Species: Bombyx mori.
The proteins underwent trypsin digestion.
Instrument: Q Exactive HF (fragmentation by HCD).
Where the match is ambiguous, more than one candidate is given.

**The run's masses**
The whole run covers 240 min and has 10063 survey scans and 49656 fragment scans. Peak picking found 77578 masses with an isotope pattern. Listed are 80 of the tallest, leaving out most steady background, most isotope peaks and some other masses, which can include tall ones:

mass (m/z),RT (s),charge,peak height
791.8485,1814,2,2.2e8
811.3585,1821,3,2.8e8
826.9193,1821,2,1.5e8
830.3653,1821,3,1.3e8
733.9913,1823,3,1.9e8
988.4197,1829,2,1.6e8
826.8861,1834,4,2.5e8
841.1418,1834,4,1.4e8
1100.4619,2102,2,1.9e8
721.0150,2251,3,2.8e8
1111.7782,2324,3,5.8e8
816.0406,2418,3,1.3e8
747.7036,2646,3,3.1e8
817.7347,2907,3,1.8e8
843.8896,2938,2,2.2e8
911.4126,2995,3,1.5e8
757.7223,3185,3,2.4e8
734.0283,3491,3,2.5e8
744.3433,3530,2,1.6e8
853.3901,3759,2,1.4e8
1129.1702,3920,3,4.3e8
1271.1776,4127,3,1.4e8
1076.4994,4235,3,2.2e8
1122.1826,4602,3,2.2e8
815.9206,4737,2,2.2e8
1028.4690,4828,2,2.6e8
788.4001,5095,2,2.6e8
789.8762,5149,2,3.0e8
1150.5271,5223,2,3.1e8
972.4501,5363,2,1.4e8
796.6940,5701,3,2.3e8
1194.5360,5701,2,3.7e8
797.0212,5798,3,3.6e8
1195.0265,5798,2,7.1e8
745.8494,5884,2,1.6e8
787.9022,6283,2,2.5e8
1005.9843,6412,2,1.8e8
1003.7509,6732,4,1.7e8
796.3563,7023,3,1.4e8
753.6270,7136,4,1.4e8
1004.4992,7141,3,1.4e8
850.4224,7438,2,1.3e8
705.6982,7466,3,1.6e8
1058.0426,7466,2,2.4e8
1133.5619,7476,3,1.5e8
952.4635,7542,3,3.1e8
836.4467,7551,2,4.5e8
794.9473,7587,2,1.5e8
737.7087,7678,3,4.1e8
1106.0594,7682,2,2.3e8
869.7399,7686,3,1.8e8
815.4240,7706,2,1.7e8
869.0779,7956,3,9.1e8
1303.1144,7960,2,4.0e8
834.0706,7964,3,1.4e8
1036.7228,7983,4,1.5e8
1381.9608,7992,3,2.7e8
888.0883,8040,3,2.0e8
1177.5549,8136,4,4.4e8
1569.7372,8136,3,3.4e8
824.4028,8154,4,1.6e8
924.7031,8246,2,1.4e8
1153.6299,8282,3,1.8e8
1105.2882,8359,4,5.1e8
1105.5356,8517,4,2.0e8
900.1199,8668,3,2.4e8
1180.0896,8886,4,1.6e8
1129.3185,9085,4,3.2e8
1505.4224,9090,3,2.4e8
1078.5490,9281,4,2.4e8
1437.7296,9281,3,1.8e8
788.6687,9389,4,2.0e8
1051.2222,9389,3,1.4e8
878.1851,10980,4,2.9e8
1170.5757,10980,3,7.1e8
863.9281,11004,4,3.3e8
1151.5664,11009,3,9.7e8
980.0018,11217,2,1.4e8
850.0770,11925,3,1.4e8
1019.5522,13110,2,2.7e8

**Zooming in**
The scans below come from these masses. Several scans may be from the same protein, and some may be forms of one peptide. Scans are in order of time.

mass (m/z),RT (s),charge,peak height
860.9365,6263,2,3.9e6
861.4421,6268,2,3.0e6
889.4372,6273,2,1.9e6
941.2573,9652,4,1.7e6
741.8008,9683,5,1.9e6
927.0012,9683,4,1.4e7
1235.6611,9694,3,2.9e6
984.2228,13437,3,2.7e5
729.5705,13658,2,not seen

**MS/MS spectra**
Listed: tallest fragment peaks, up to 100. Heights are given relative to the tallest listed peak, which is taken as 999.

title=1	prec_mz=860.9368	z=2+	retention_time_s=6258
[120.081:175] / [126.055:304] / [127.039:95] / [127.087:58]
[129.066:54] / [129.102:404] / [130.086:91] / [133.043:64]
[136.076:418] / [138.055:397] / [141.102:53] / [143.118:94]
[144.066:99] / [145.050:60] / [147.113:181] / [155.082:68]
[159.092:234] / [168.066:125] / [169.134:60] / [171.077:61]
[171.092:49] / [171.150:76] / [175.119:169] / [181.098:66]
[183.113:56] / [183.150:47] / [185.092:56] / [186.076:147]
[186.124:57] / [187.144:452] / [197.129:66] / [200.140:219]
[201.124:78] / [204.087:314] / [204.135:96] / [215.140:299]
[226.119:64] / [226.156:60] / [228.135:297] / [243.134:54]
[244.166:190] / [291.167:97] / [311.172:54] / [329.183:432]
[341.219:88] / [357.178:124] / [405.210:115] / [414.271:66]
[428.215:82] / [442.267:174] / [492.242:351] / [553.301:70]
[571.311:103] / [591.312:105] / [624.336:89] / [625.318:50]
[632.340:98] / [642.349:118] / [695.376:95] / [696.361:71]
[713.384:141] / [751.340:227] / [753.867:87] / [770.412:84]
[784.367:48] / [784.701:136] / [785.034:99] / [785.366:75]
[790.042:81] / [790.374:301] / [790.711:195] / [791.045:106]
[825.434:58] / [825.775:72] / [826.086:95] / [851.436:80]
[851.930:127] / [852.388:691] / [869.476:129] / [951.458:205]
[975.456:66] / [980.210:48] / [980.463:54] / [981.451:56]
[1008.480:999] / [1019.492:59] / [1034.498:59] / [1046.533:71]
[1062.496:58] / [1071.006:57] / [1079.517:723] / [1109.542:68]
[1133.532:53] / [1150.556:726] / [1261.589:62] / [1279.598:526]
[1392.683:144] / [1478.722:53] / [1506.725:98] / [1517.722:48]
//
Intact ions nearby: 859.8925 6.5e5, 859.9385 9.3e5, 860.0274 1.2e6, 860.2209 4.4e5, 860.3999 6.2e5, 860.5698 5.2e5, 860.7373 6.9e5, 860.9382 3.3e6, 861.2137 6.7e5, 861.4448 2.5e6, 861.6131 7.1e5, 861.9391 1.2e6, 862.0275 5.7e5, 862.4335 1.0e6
Ions assigned:
  147.113 y1
  204.135 y2
  291.167 y3
  405.210 y4
  492.242 y5
  591.312 y6
  751.340 y7
  852.388 y8
  951.458 y9
  1008.480 y10
  1079.517 y11
  1150.556 y12
  1279.598 y13
  1392.683 y14
  1506.725 y15
  753.867 y15²⁺
  215.140 b2
  329.183 b3
  442.267 b4
  571.311 b5
  642.349 b6
  713.384 b7
  770.412 b8
  869.476 b9
  1517.722 b15
  129.102 y1-H2O
  130.086 y1-NH3
  186.124 y2-H2O
  1062.496 y11-NH3
  1133.532 y12-NH3
  1261.589 y13-H2O
  197.129 b2-H2O
  311.172 b3-H2O
  553.301 b5-H2O
  624.336 b6-H2O
  625.318 b6-NH3
  695.376 b7-H2O
  696.361 b7-NH3
  187.144 a2
  414.271 a4
  851.930 precursor-H2O²⁺
  129.066 internal-AG
  183.113 internal-VT-H2O
  200.140 internal-LN-CO
  201.124 internal-VT
  228.135 internal-LN
  243.134 internal-LE
  341.219 internal-LNL
  357.178 internal-NLE
  428.215 internal-NLEA
  133.043 imm(C(cam))
Ranking:
* TLNLEAAGVTC[+57.0215]VSNSGK 99%

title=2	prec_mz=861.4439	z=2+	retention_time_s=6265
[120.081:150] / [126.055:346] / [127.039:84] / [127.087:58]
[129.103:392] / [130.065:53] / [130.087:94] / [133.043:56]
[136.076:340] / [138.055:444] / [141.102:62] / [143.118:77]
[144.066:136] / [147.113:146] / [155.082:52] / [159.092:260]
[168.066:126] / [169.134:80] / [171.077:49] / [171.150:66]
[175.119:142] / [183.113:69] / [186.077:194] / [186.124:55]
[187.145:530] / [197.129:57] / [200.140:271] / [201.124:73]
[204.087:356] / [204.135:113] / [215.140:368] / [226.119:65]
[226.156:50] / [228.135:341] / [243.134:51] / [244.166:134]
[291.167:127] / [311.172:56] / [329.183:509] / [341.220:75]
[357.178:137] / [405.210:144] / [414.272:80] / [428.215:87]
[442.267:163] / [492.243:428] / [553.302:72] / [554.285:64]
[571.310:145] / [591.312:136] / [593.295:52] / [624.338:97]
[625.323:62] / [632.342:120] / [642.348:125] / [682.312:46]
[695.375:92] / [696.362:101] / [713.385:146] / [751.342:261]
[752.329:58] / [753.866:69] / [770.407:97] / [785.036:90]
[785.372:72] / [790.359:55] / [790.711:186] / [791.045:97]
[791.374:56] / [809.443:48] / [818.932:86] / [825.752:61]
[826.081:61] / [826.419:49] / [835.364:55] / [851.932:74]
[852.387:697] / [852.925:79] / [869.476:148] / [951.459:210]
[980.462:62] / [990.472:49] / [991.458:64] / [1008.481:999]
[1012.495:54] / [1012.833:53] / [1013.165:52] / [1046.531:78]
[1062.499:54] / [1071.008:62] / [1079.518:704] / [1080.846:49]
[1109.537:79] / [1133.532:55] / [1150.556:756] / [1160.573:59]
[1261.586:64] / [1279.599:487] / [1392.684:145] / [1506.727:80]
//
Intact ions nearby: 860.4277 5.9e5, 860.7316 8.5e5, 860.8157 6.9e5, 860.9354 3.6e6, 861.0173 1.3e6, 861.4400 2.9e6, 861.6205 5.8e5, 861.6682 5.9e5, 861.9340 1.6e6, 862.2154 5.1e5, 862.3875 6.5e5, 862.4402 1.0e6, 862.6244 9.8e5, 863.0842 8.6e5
Ions assigned:
  147.113 y1
  204.135 y2
  291.167 y3
  405.210 y4
  492.243 y5
  591.312 y6
  751.342 y7
  852.387 y8
  951.459 y9
  1008.481 y10
  1079.518 y11
  1150.556 y12
  1279.599 y13
  1392.684 y14
  1506.727 y15
  753.866 y15²⁺
  215.140 b2
  329.183 b3
  442.267 b4
  571.310 b5
  642.348 b6
  713.385 b7
  770.407 b8
  869.476 b9
  129.103 y1-H2O
  130.087 y1-NH3
  186.124 y2-H2O
  835.364 y8-NH3
  990.472 y10-H2O
  991.458 y10-NH3
  1062.499 y11-NH3
  1133.532 y12-NH3
  1261.586 y13-H2O
  197.129 b2-H2O
  311.172 b3-H2O
  553.302 b5-H2O
  554.285 b5-NH3
  624.338 b6-H2O
  625.323 b6-NH3
  695.375 b7-H2O
  696.362 b7-NH3
  187.145 a2
  414.272 a4
  851.932 precursor-H2O²⁺
  183.113 internal-VT-H2O
  200.140 internal-LN-CO
  201.124 internal-VT
  228.135 internal-LN
  243.134 internal-LE
  341.220 internal-LNL
  357.178 internal-NLE
  428.215 internal-NLEA
  133.043 imm(C(cam))
Ranking:
* TLNLEAAGVTC[+57.0215]VSNSGK via the M+1 peak 99%

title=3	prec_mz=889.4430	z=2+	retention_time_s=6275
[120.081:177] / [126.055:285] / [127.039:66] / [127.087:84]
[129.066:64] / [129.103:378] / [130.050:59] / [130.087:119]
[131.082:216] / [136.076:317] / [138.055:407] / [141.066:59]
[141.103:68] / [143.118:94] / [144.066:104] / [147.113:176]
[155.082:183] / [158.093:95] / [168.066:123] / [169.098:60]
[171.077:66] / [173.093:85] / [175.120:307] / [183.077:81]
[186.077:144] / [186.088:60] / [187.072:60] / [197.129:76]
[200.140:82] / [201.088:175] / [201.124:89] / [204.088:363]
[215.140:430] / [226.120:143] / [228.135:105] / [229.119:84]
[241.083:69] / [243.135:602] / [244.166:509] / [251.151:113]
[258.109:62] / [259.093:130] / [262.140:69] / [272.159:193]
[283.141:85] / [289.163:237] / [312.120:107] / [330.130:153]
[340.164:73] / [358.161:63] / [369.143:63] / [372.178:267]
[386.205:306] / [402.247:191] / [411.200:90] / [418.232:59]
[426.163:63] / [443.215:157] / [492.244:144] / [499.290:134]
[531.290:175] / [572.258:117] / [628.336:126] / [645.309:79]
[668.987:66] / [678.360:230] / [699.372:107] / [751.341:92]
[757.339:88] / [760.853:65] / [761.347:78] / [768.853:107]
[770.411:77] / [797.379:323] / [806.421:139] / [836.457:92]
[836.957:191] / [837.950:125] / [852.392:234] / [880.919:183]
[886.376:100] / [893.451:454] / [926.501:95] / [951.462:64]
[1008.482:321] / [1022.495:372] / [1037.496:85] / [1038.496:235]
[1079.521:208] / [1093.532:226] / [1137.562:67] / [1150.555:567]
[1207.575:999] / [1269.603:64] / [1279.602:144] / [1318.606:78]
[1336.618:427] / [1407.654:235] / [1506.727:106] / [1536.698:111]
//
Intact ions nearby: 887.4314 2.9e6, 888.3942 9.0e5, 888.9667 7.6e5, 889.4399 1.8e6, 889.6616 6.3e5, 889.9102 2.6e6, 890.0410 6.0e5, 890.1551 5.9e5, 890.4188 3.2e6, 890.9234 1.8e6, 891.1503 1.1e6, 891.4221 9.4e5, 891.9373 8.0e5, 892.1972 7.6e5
Compared with scan 1, this peptide measures about 57.01 Da heavier. Recurring here: scan 1's y7, y8, y9, y10, y11, y12, y13 and y15. Shifted by that mass: scan 1's b2 to 272.159, b3 to 386.205, b4 to 499.290, b5 to 628.336, b6 to 699.372.
Ions assigned:
  147.113 y1
  492.244 y5
  751.341 y7
  852.392 y8
  951.462 y9
  1008.482 y10
  1079.521 y11
  1150.555 y12
  1279.602 y13
  1506.727 y15
  272.159 b2
  386.205 b3
  499.290 b4
  628.336 b5
  699.372 b6
  770.411 b7
  926.501 b9
  129.103 y1-H2O
  130.087 y1-NH3
  131.082 a1
  244.166 a2
  228.135 internal-AGV
Ranking:
* [+57.0215]-TLNLEAAGVTC[+57.0215]VSNSGK 65%
* something unlisted 35%

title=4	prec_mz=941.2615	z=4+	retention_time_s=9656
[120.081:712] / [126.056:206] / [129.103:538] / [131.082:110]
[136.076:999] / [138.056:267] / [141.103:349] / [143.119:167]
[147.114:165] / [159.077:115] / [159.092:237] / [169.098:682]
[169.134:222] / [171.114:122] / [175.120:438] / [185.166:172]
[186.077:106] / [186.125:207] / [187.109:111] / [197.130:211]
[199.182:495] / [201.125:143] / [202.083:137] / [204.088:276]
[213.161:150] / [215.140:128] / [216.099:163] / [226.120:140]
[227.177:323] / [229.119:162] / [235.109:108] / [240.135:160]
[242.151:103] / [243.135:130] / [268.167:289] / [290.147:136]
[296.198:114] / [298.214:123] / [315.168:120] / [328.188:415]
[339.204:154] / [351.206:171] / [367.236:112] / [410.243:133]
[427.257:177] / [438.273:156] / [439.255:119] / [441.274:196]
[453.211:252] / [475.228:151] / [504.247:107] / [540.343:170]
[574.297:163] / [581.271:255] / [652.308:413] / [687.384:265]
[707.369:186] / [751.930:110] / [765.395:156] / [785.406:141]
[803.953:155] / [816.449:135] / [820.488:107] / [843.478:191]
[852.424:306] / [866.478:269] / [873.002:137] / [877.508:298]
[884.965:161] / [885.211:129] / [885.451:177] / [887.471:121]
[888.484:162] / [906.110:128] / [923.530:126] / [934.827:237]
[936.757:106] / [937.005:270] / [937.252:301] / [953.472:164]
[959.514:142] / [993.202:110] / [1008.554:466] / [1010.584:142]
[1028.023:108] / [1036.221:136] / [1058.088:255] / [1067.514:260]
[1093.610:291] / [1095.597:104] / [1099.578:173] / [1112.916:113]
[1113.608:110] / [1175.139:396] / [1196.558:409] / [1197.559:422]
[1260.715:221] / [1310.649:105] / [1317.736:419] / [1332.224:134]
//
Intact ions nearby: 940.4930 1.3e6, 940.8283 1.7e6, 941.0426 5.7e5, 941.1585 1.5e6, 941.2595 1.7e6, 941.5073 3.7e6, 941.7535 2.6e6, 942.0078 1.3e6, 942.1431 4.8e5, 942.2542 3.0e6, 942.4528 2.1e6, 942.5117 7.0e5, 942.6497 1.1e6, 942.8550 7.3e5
Ions assigned:
  175.120 y1
  877.508 y8
  439.255 y8²⁺
  1317.736 y12
  751.930 y14²⁺
  816.449 y15²⁺
  873.002 y16²⁺
  1008.554 y19²⁺
  1058.088 y20²⁺
  1093.610 y21²⁺
  1175.139 y22²⁺
  1332.224 y25²⁺
  888.484 y25³⁺
  959.514 y27³⁺
  993.202 y28³⁺
  227.177 b2
  298.214 b3
  427.257 b4
  785.406 b7
  1099.578 b10
  199.182 a2
  936.757 precursor-H2O⁴⁺
  937.005 precursor-NH3⁴⁺
  268.167 internal-PVA
  315.168 internal-TNV
  328.188 internal-DVL
  136.076 imm(Y)
  937.252 precursor-NH3⁴⁺ iso1
Ranking:
* IIAETEQTNVSNIYAVGDVLEGKPELTPVAIH[+57.0215]AGR 35%
* something unlisted 65%

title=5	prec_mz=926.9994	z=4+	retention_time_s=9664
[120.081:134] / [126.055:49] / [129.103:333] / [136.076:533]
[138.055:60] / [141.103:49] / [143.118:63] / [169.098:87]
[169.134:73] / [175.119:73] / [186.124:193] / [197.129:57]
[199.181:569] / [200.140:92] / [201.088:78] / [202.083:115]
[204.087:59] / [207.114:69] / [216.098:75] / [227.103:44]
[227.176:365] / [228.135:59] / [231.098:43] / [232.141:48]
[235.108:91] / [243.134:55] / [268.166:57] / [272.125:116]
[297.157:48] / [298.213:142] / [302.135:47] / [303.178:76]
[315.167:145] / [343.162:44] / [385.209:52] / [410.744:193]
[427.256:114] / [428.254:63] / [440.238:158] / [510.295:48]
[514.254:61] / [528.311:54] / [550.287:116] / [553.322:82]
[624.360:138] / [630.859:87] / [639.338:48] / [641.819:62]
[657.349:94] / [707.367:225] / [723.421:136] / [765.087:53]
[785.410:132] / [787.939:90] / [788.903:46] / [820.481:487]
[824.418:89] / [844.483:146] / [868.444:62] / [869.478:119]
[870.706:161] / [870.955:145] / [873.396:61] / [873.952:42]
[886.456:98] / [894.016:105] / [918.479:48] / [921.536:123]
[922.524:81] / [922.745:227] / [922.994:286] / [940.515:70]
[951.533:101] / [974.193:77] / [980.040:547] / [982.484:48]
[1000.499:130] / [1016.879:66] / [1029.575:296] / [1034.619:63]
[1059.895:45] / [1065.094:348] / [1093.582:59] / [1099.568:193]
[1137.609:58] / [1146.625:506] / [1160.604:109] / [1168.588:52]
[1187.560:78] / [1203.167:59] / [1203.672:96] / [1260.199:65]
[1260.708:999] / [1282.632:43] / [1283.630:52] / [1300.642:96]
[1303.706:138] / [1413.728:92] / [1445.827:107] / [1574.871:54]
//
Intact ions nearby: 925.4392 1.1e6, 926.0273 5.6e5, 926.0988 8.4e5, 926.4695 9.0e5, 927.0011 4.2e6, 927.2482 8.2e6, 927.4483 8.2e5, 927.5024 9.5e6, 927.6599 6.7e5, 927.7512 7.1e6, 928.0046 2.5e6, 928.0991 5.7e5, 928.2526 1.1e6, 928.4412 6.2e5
Ions assigned:
  175.119 y1
  232.141 y2
  303.178 y3
  440.238 y4
  553.322 y5
  624.360 y6
  820.481 y8
  410.744 y8²⁺
  921.536 y9
  1034.619 y10
  1260.708 y12
  630.859 y12²⁺
  1445.827 y14
  1574.871 y15
  787.939 y15²⁺
  844.483 y16²⁺
  894.016 y17²⁺
  951.533 y18²⁺
  980.040 y19²⁺
  1029.575 y20²⁺
  1065.094 y21²⁺
  1146.625 y22²⁺
  1203.167 y23²⁺
  1260.199 y24²⁺
  1303.706 y25²⁺
  869.478 y25³⁺
  940.515 y27³⁺
  974.193 y28³⁺
  1016.879 y29³⁺
  1059.895 y30³⁺
  1093.582 y31³⁺
  227.176 b2
  298.213 b3
  427.256 b4
  657.349 b6
  785.410 b7
  886.456 b8
  1000.499 b9
  1099.568 b10
  1300.642 b12
  1413.728 b13
  1137.609 y22-H2O²⁺
  510.295 b5-H2O
  639.338 b6-H2O
  868.444 b8-H2O
  982.484 b9-H2O
  1168.588 b11-H2O
  1282.632 b12-H2O
  199.181 a2
  922.745 precursor-NH3⁴⁺
  169.134 internal-PV-CO
  186.124 internal-GK
  197.129 internal-PV
  200.140 internal-NI-CO
  201.088 internal-AE
  202.083 internal-SN
  207.114 internal-YA-CO
  216.098 internal-TN
  227.103 internal-PE
  228.135 internal-NI
  231.098 internal-ET
  235.108 internal-YA
  243.134 internal-LE
  268.166 internal-PVA
  272.125 internal-VGD
  297.157 internal-TNV-H2O
  302.135 internal-AET
  315.167 internal-TNV
  343.162 internal-AVGD
  385.209 internal-GDVL
  428.254 internal-LEGK
  136.076 imm(Y)
  922.994 precursor-NH3⁴⁺ iso1
  1203.672 y23²⁺ iso1
  1283.630 b12-H2O iso1
Ranking:
* IIAETEQTNVSNIYAVGDVLEGKPELTPVAIHAGR 99%

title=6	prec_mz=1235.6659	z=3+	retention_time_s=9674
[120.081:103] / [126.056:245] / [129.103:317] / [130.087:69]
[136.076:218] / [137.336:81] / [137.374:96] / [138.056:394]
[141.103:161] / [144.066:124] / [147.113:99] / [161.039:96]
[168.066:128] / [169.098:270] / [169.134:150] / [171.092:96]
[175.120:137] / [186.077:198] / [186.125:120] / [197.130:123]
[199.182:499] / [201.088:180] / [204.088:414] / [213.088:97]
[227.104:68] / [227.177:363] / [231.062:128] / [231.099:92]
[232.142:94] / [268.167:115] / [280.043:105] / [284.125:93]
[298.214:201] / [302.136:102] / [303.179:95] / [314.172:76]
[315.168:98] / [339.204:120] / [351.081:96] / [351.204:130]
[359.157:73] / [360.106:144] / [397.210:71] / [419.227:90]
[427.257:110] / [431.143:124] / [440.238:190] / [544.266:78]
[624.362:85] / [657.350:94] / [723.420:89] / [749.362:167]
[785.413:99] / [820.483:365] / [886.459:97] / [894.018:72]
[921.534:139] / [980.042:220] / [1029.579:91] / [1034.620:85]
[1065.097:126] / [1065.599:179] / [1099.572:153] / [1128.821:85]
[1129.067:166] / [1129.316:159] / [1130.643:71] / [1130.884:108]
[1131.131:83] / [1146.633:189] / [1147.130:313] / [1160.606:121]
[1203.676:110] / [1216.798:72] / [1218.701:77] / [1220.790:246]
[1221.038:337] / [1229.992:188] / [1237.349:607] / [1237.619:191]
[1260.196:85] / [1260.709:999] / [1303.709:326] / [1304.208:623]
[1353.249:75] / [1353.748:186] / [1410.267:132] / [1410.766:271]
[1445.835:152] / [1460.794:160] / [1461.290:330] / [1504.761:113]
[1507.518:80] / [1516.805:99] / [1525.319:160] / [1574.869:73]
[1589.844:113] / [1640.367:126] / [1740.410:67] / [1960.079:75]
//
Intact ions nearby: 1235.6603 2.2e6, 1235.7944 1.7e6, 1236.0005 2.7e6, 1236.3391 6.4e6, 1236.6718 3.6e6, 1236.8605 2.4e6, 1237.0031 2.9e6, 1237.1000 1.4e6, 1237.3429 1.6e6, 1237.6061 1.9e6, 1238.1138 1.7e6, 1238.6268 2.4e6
Same neutral mass as scan 5, in a different charge state and at about the same time. The peaks in common include that scan's y15, y17²⁺, y19²⁺, y20²⁺, y21²⁺, y22²⁺, y24²⁺ and y25²⁺.
Ions assigned:
  175.120 y1
  232.142 y2
  303.179 y3
  440.238 y4
  624.362 y6
  820.483 y8
  921.534 y9
  1034.620 y10
  1260.709 y12
  1445.835 y14
  1574.869 y15
  894.018 y17²⁺
  980.042 y19²⁺
  1029.579 y20²⁺
  1065.097 y21²⁺
  1146.633 y22²⁺
  1260.196 y24²⁺
  1303.709 y25²⁺
  1353.249 y26²⁺
  1410.267 y27²⁺
  1460.794 y28²⁺
  227.177 b2
  298.214 b3
  427.257 b4
  657.350 b6
  785.413 b7
  886.459 b8
  1099.572 b10
  199.182 a2
  1229.992 precursor-NH3³⁺
  268.167 internal-PVA
  284.125 internal-AET-H2O
  302.136 internal-AET
  314.172 internal-IAE
  315.168 internal-TNV
  359.157 internal-TEQ
  136.076 imm(Y)
  1065.599 y21²⁺ iso1
  1147.130 y22²⁺ iso1
  1304.208 y25²⁺ iso1
  1353.748 y26²⁺ iso1
  1410.766 y27²⁺ iso1
  1461.290 y28²⁺ iso1
Ranking:
* IIAETEQTNVSNIYAVGDVLEGKPELTPVAIHAGR 99%

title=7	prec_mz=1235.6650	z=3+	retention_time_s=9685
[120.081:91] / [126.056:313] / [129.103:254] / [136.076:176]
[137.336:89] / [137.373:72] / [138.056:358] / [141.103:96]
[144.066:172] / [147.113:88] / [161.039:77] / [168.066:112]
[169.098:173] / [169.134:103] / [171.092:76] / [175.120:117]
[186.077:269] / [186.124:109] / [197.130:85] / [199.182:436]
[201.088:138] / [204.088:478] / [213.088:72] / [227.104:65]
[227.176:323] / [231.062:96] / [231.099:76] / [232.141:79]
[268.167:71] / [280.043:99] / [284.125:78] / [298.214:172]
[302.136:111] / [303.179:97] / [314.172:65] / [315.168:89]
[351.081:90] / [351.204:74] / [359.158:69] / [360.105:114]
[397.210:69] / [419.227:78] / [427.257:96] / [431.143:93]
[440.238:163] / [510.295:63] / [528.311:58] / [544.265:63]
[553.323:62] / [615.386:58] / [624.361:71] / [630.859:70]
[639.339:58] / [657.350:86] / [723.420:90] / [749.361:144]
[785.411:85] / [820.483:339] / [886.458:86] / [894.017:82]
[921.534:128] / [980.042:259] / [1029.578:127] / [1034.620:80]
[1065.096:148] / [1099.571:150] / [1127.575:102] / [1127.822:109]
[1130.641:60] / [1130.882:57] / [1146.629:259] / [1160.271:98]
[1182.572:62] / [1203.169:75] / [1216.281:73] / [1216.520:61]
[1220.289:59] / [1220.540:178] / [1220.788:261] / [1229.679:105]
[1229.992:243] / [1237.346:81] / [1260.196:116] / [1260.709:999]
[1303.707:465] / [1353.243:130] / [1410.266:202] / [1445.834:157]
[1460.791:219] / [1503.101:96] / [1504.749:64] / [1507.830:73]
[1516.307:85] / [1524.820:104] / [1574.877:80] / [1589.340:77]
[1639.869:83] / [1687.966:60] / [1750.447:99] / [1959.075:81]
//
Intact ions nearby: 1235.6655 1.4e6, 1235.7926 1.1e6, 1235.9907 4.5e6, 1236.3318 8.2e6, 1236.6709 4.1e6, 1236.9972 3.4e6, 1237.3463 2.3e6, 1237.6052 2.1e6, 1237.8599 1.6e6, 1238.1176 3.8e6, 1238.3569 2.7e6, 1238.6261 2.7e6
The same precursor as scan 6 and at about the same time. Shared peaks include scan 6's y20²⁺, y21²⁺, y22²⁺, y24²⁺, y25²⁺, y26²⁺, y27²⁺ and y28²⁺.
Ions assigned:
  175.120 y1
  232.141 y2
  303.179 y3
  440.238 y4
  553.323 y5
  624.361 y6
  820.483 y8
  921.534 y9
  1034.620 y10
  1260.709 y12
  630.859 y12²⁺
  1445.834 y14
  1574.877 y15
  1687.966 y16
  894.017 y17²⁺
  1959.075 y19
  980.042 y19²⁺
  1029.578 y20²⁺
  1065.096 y21²⁺
  1146.629 y22²⁺
  1203.169 y23²⁺
  1260.196 y24²⁺
  1303.707 y25²⁺
  1353.243 y26²⁺
  1410.266 y27²⁺
  1460.791 y28²⁺
  1524.820 y29²⁺
  1589.340 y30²⁺
  1639.869 y31²⁺
  1160.271 y33³⁺
  227.176 b2
  298.214 b3
  427.257 b4
  528.311 b5
  657.350 b6
  785.411 b7
  886.458 b8
  1099.571 b10
  1516.307 y29-NH3²⁺
  510.295 b5-H2O
  639.339 b6-H2O
  199.182 a2
  1229.992 precursor-NH3³⁺
  169.134 internal-PV-CO
  186.124 internal-GK
  197.130 internal-PV
  201.088 internal-AE
  213.088 internal-ET-H2O
  227.104 internal-PE
  231.099 internal-ET
  268.167 internal-PVA
  284.125 internal-AET-H2O
  302.136 internal-AET
  314.172 internal-IAE
  315.168 internal-TNV
  359.158 internal-TEQ
  136.076 imm(Y)
Ranking:
* IIAETEQTNVSNIYAVGDVLEGKPELTPVAIHAGR 99%

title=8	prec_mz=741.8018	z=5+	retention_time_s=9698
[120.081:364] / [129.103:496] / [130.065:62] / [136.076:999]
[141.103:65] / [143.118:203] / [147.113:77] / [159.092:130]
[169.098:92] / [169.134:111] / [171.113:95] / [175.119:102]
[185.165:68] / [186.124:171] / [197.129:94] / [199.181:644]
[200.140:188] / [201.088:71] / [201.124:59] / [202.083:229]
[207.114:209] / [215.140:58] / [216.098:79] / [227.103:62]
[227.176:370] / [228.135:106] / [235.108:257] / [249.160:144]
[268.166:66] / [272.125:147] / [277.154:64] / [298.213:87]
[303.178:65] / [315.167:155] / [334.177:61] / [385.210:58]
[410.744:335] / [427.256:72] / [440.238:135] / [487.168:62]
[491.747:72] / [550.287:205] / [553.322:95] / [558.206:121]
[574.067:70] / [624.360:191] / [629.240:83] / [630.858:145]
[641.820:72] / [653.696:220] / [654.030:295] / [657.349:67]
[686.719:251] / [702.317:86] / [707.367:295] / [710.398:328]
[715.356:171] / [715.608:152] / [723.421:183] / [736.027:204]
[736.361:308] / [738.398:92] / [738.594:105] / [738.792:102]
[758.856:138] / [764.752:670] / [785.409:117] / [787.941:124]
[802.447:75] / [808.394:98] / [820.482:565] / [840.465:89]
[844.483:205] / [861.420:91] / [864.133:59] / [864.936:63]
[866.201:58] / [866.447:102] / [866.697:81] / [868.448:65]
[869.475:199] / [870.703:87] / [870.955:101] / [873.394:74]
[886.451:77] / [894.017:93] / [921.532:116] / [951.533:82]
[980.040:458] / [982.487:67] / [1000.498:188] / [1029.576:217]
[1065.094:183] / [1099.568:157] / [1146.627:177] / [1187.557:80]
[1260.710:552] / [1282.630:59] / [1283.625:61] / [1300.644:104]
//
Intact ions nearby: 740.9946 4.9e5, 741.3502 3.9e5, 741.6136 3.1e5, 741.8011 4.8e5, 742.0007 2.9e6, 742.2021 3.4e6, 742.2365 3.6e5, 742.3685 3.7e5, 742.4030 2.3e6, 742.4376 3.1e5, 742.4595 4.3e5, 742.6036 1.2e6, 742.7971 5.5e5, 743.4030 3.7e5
The same neutral mass as scan 7, in a different charge state and at about the same time. The peaks in common include that scan's y9, y12, y12²⁺, y17²⁺, y19²⁺, y20²⁺, y21²⁺ and y22²⁺.
Ions assigned:
  175.119 y1
  303.178 y3
  440.238 y4
  553.322 y5
  624.360 y6
  820.482 y8
  410.744 y8²⁺
  921.532 y9
  1260.710 y12
  630.858 y12²⁺
  787.941 y15²⁺
  844.483 y16²⁺
  894.017 y17²⁺
  951.533 y18²⁺
  980.040 y19²⁺
  653.696 y19³⁺
  1029.576 y20²⁺
  686.719 y20³⁺
  1065.094 y21²⁺
  710.398 y21³⁺
  1146.627 y22²⁺
  764.752 y22³⁺
  802.447 y23³⁺
  840.465 y24³⁺
  869.475 y25³⁺
  227.176 b2
  298.213 b3
  427.256 b4
  657.349 b6
  785.409 b7
  886.451 b8
  1000.498 b9
  1099.568 b10
  1300.644 b12
  868.448 b8-H2O
  982.487 b9-H2O
  1282.630 b12-H2O
  1283.625 b12-NH3
  199.181 a2
  738.398 precursor-NH3⁵⁺
  143.118 internal-AV-CO
  169.134 internal-PV-CO
  171.113 internal-AV
  186.124 internal-GK
  197.129 internal-PV
  200.140 internal-NI-CO
  201.088 internal-AE
  202.083 internal-SN
  207.114 internal-YA-CO
  215.140 internal-LT
  216.098 internal-TN
  227.103 internal-PE
  228.135 internal-NI
  235.108 internal-YA
  249.160 internal-IY-CO
  268.166 internal-PVA
  272.125 internal-VGD
  277.154 internal-IY
  315.167 internal-TNV
  334.177 internal-YAV
  385.210 internal-GDVL
  136.076 imm(Y)
  654.030 y19³⁺ iso1
  738.594 precursor-NH3⁵⁺ iso1
  738.792 precursor-NH3⁵⁺ iso2
Ranking:
* IIAETEQTNVSNIYAVGDVLEGKPELTPVAIHAGR 99%

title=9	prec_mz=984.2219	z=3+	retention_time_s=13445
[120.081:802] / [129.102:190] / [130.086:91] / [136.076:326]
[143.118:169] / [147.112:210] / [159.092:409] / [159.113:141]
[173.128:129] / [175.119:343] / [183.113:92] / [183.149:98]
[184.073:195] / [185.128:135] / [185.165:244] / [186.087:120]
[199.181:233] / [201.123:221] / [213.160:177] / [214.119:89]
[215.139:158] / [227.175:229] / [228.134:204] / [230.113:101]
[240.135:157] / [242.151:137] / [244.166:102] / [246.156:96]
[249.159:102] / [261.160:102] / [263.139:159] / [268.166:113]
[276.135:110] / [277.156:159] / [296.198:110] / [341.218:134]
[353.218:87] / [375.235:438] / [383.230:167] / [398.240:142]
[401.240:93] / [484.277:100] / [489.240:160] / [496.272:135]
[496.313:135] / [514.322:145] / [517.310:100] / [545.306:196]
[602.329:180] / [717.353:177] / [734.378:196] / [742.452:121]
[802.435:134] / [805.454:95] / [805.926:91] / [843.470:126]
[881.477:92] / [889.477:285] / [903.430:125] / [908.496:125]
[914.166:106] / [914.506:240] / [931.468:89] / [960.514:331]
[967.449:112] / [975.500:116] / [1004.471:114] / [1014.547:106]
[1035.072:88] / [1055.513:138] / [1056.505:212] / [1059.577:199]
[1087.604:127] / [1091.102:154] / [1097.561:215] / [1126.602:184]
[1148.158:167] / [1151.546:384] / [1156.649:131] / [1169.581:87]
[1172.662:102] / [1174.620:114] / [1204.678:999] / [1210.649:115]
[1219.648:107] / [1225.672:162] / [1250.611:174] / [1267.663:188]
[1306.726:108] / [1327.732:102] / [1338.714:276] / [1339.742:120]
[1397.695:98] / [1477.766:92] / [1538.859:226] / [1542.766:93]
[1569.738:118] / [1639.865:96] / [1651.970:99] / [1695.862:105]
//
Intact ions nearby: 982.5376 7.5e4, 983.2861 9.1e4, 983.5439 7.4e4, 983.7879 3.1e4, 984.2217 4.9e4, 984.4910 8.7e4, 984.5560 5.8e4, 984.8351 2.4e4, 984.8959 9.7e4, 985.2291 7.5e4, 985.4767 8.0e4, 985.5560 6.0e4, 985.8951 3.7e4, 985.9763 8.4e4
Ions assigned:
  175.119 y1
  246.156 y2
  489.240 y4
  602.329 y5
  802.435 y7
  889.477 y8
  960.514 y9
  1059.577 y10
  1172.662 y11
  1695.862 y16
  227.175 b2
  401.240 b4
  514.322 b5
  1091.102 y20-NH3²⁺
  1126.602 y21-NH3²⁺
  1210.649 y23-NH3²⁺
  296.198 b3-H2O
  383.230 b4-H2O
  496.313 b5-H2O
  199.181 a2
  240.135 internal-PAA
  341.218 internal-ILN
  353.218 internal-IPAA
  120.081 imm(F)
  136.076 imm(Y)
Ranking:
* LLSSIPAALYLIGSFTMLVASSILNEAR 90%

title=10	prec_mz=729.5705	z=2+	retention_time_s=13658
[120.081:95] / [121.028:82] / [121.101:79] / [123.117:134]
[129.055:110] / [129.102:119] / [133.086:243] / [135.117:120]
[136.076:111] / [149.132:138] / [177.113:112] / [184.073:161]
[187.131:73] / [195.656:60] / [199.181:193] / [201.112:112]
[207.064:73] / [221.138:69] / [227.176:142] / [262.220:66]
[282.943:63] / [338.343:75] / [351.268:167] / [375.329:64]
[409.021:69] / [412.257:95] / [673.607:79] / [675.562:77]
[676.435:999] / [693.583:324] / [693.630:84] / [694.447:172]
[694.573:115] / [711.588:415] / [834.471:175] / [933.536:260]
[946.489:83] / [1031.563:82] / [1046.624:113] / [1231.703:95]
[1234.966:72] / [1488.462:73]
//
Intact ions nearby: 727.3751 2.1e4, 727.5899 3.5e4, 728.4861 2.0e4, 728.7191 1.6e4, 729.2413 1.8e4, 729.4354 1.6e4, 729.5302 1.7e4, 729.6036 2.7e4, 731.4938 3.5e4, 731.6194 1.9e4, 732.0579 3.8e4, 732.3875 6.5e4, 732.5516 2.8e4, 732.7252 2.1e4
Ions assigned: none
Ranking: no reliable match

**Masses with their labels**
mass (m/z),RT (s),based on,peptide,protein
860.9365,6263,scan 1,TLNLEAAGVTC[+57.0215]VSNSGK,thioredoxin-disulfide reductase (NADPH) (A0A8R2LXS3)
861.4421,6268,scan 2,TLNLEAAGVTC[+57.0215]VSNSGK via the M+1 peak,thioredoxin-disulfide reductase (NADPH) (A0A8R2LXS3)
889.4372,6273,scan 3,[+57.0215]-TLNLEAAGVTC[+57.0215]VSNSGK (uncertain),"thioredoxin-disulfide reductase (NADPH) (A0A8R2LXS3), if the peptide is right"
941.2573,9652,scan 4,IIAETEQTNVSNIYAVGDVLEGKPELTPVAIH[+57.0215]AGR (only a guess),"thioredoxin-disulfide reductase (NADPH) (A0A8R2LXS3), if the peptide is right"
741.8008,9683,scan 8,IIAETEQTNVSNIYAVGDVLEGKPELTPVAIHAGR,thioredoxin-disulfide reductase (NADPH) (A0A8R2LXS3)
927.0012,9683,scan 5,IIAETEQTNVSNIYAVGDVLEGKPELTPVAIHAGR,thioredoxin-disulfide reductase (NADPH) (A0A8R2LXS3)
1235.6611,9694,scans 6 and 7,IIAETEQTNVSNIYAVGDVLEGKPELTPVAIHAGR,thioredoxin-disulfide reductase (NADPH) (A0A8R2LXS3)
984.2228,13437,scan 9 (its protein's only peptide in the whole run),LLSSIPAALYLIGSFTMLVASSILNEAR,glycerol kinase (A0A8R2R9P6) (rests on one peptide)
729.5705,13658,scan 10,unknown,-

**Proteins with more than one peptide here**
- Scans 1, 2, 5, 6, 7 and 8: 2 peptides of thioredoxin-disulfide reductase (NADPH) (A0A8R2LXS3). These scans cover residues 329-380 of its 528 residues. Scans 3 and 4 may belong here too.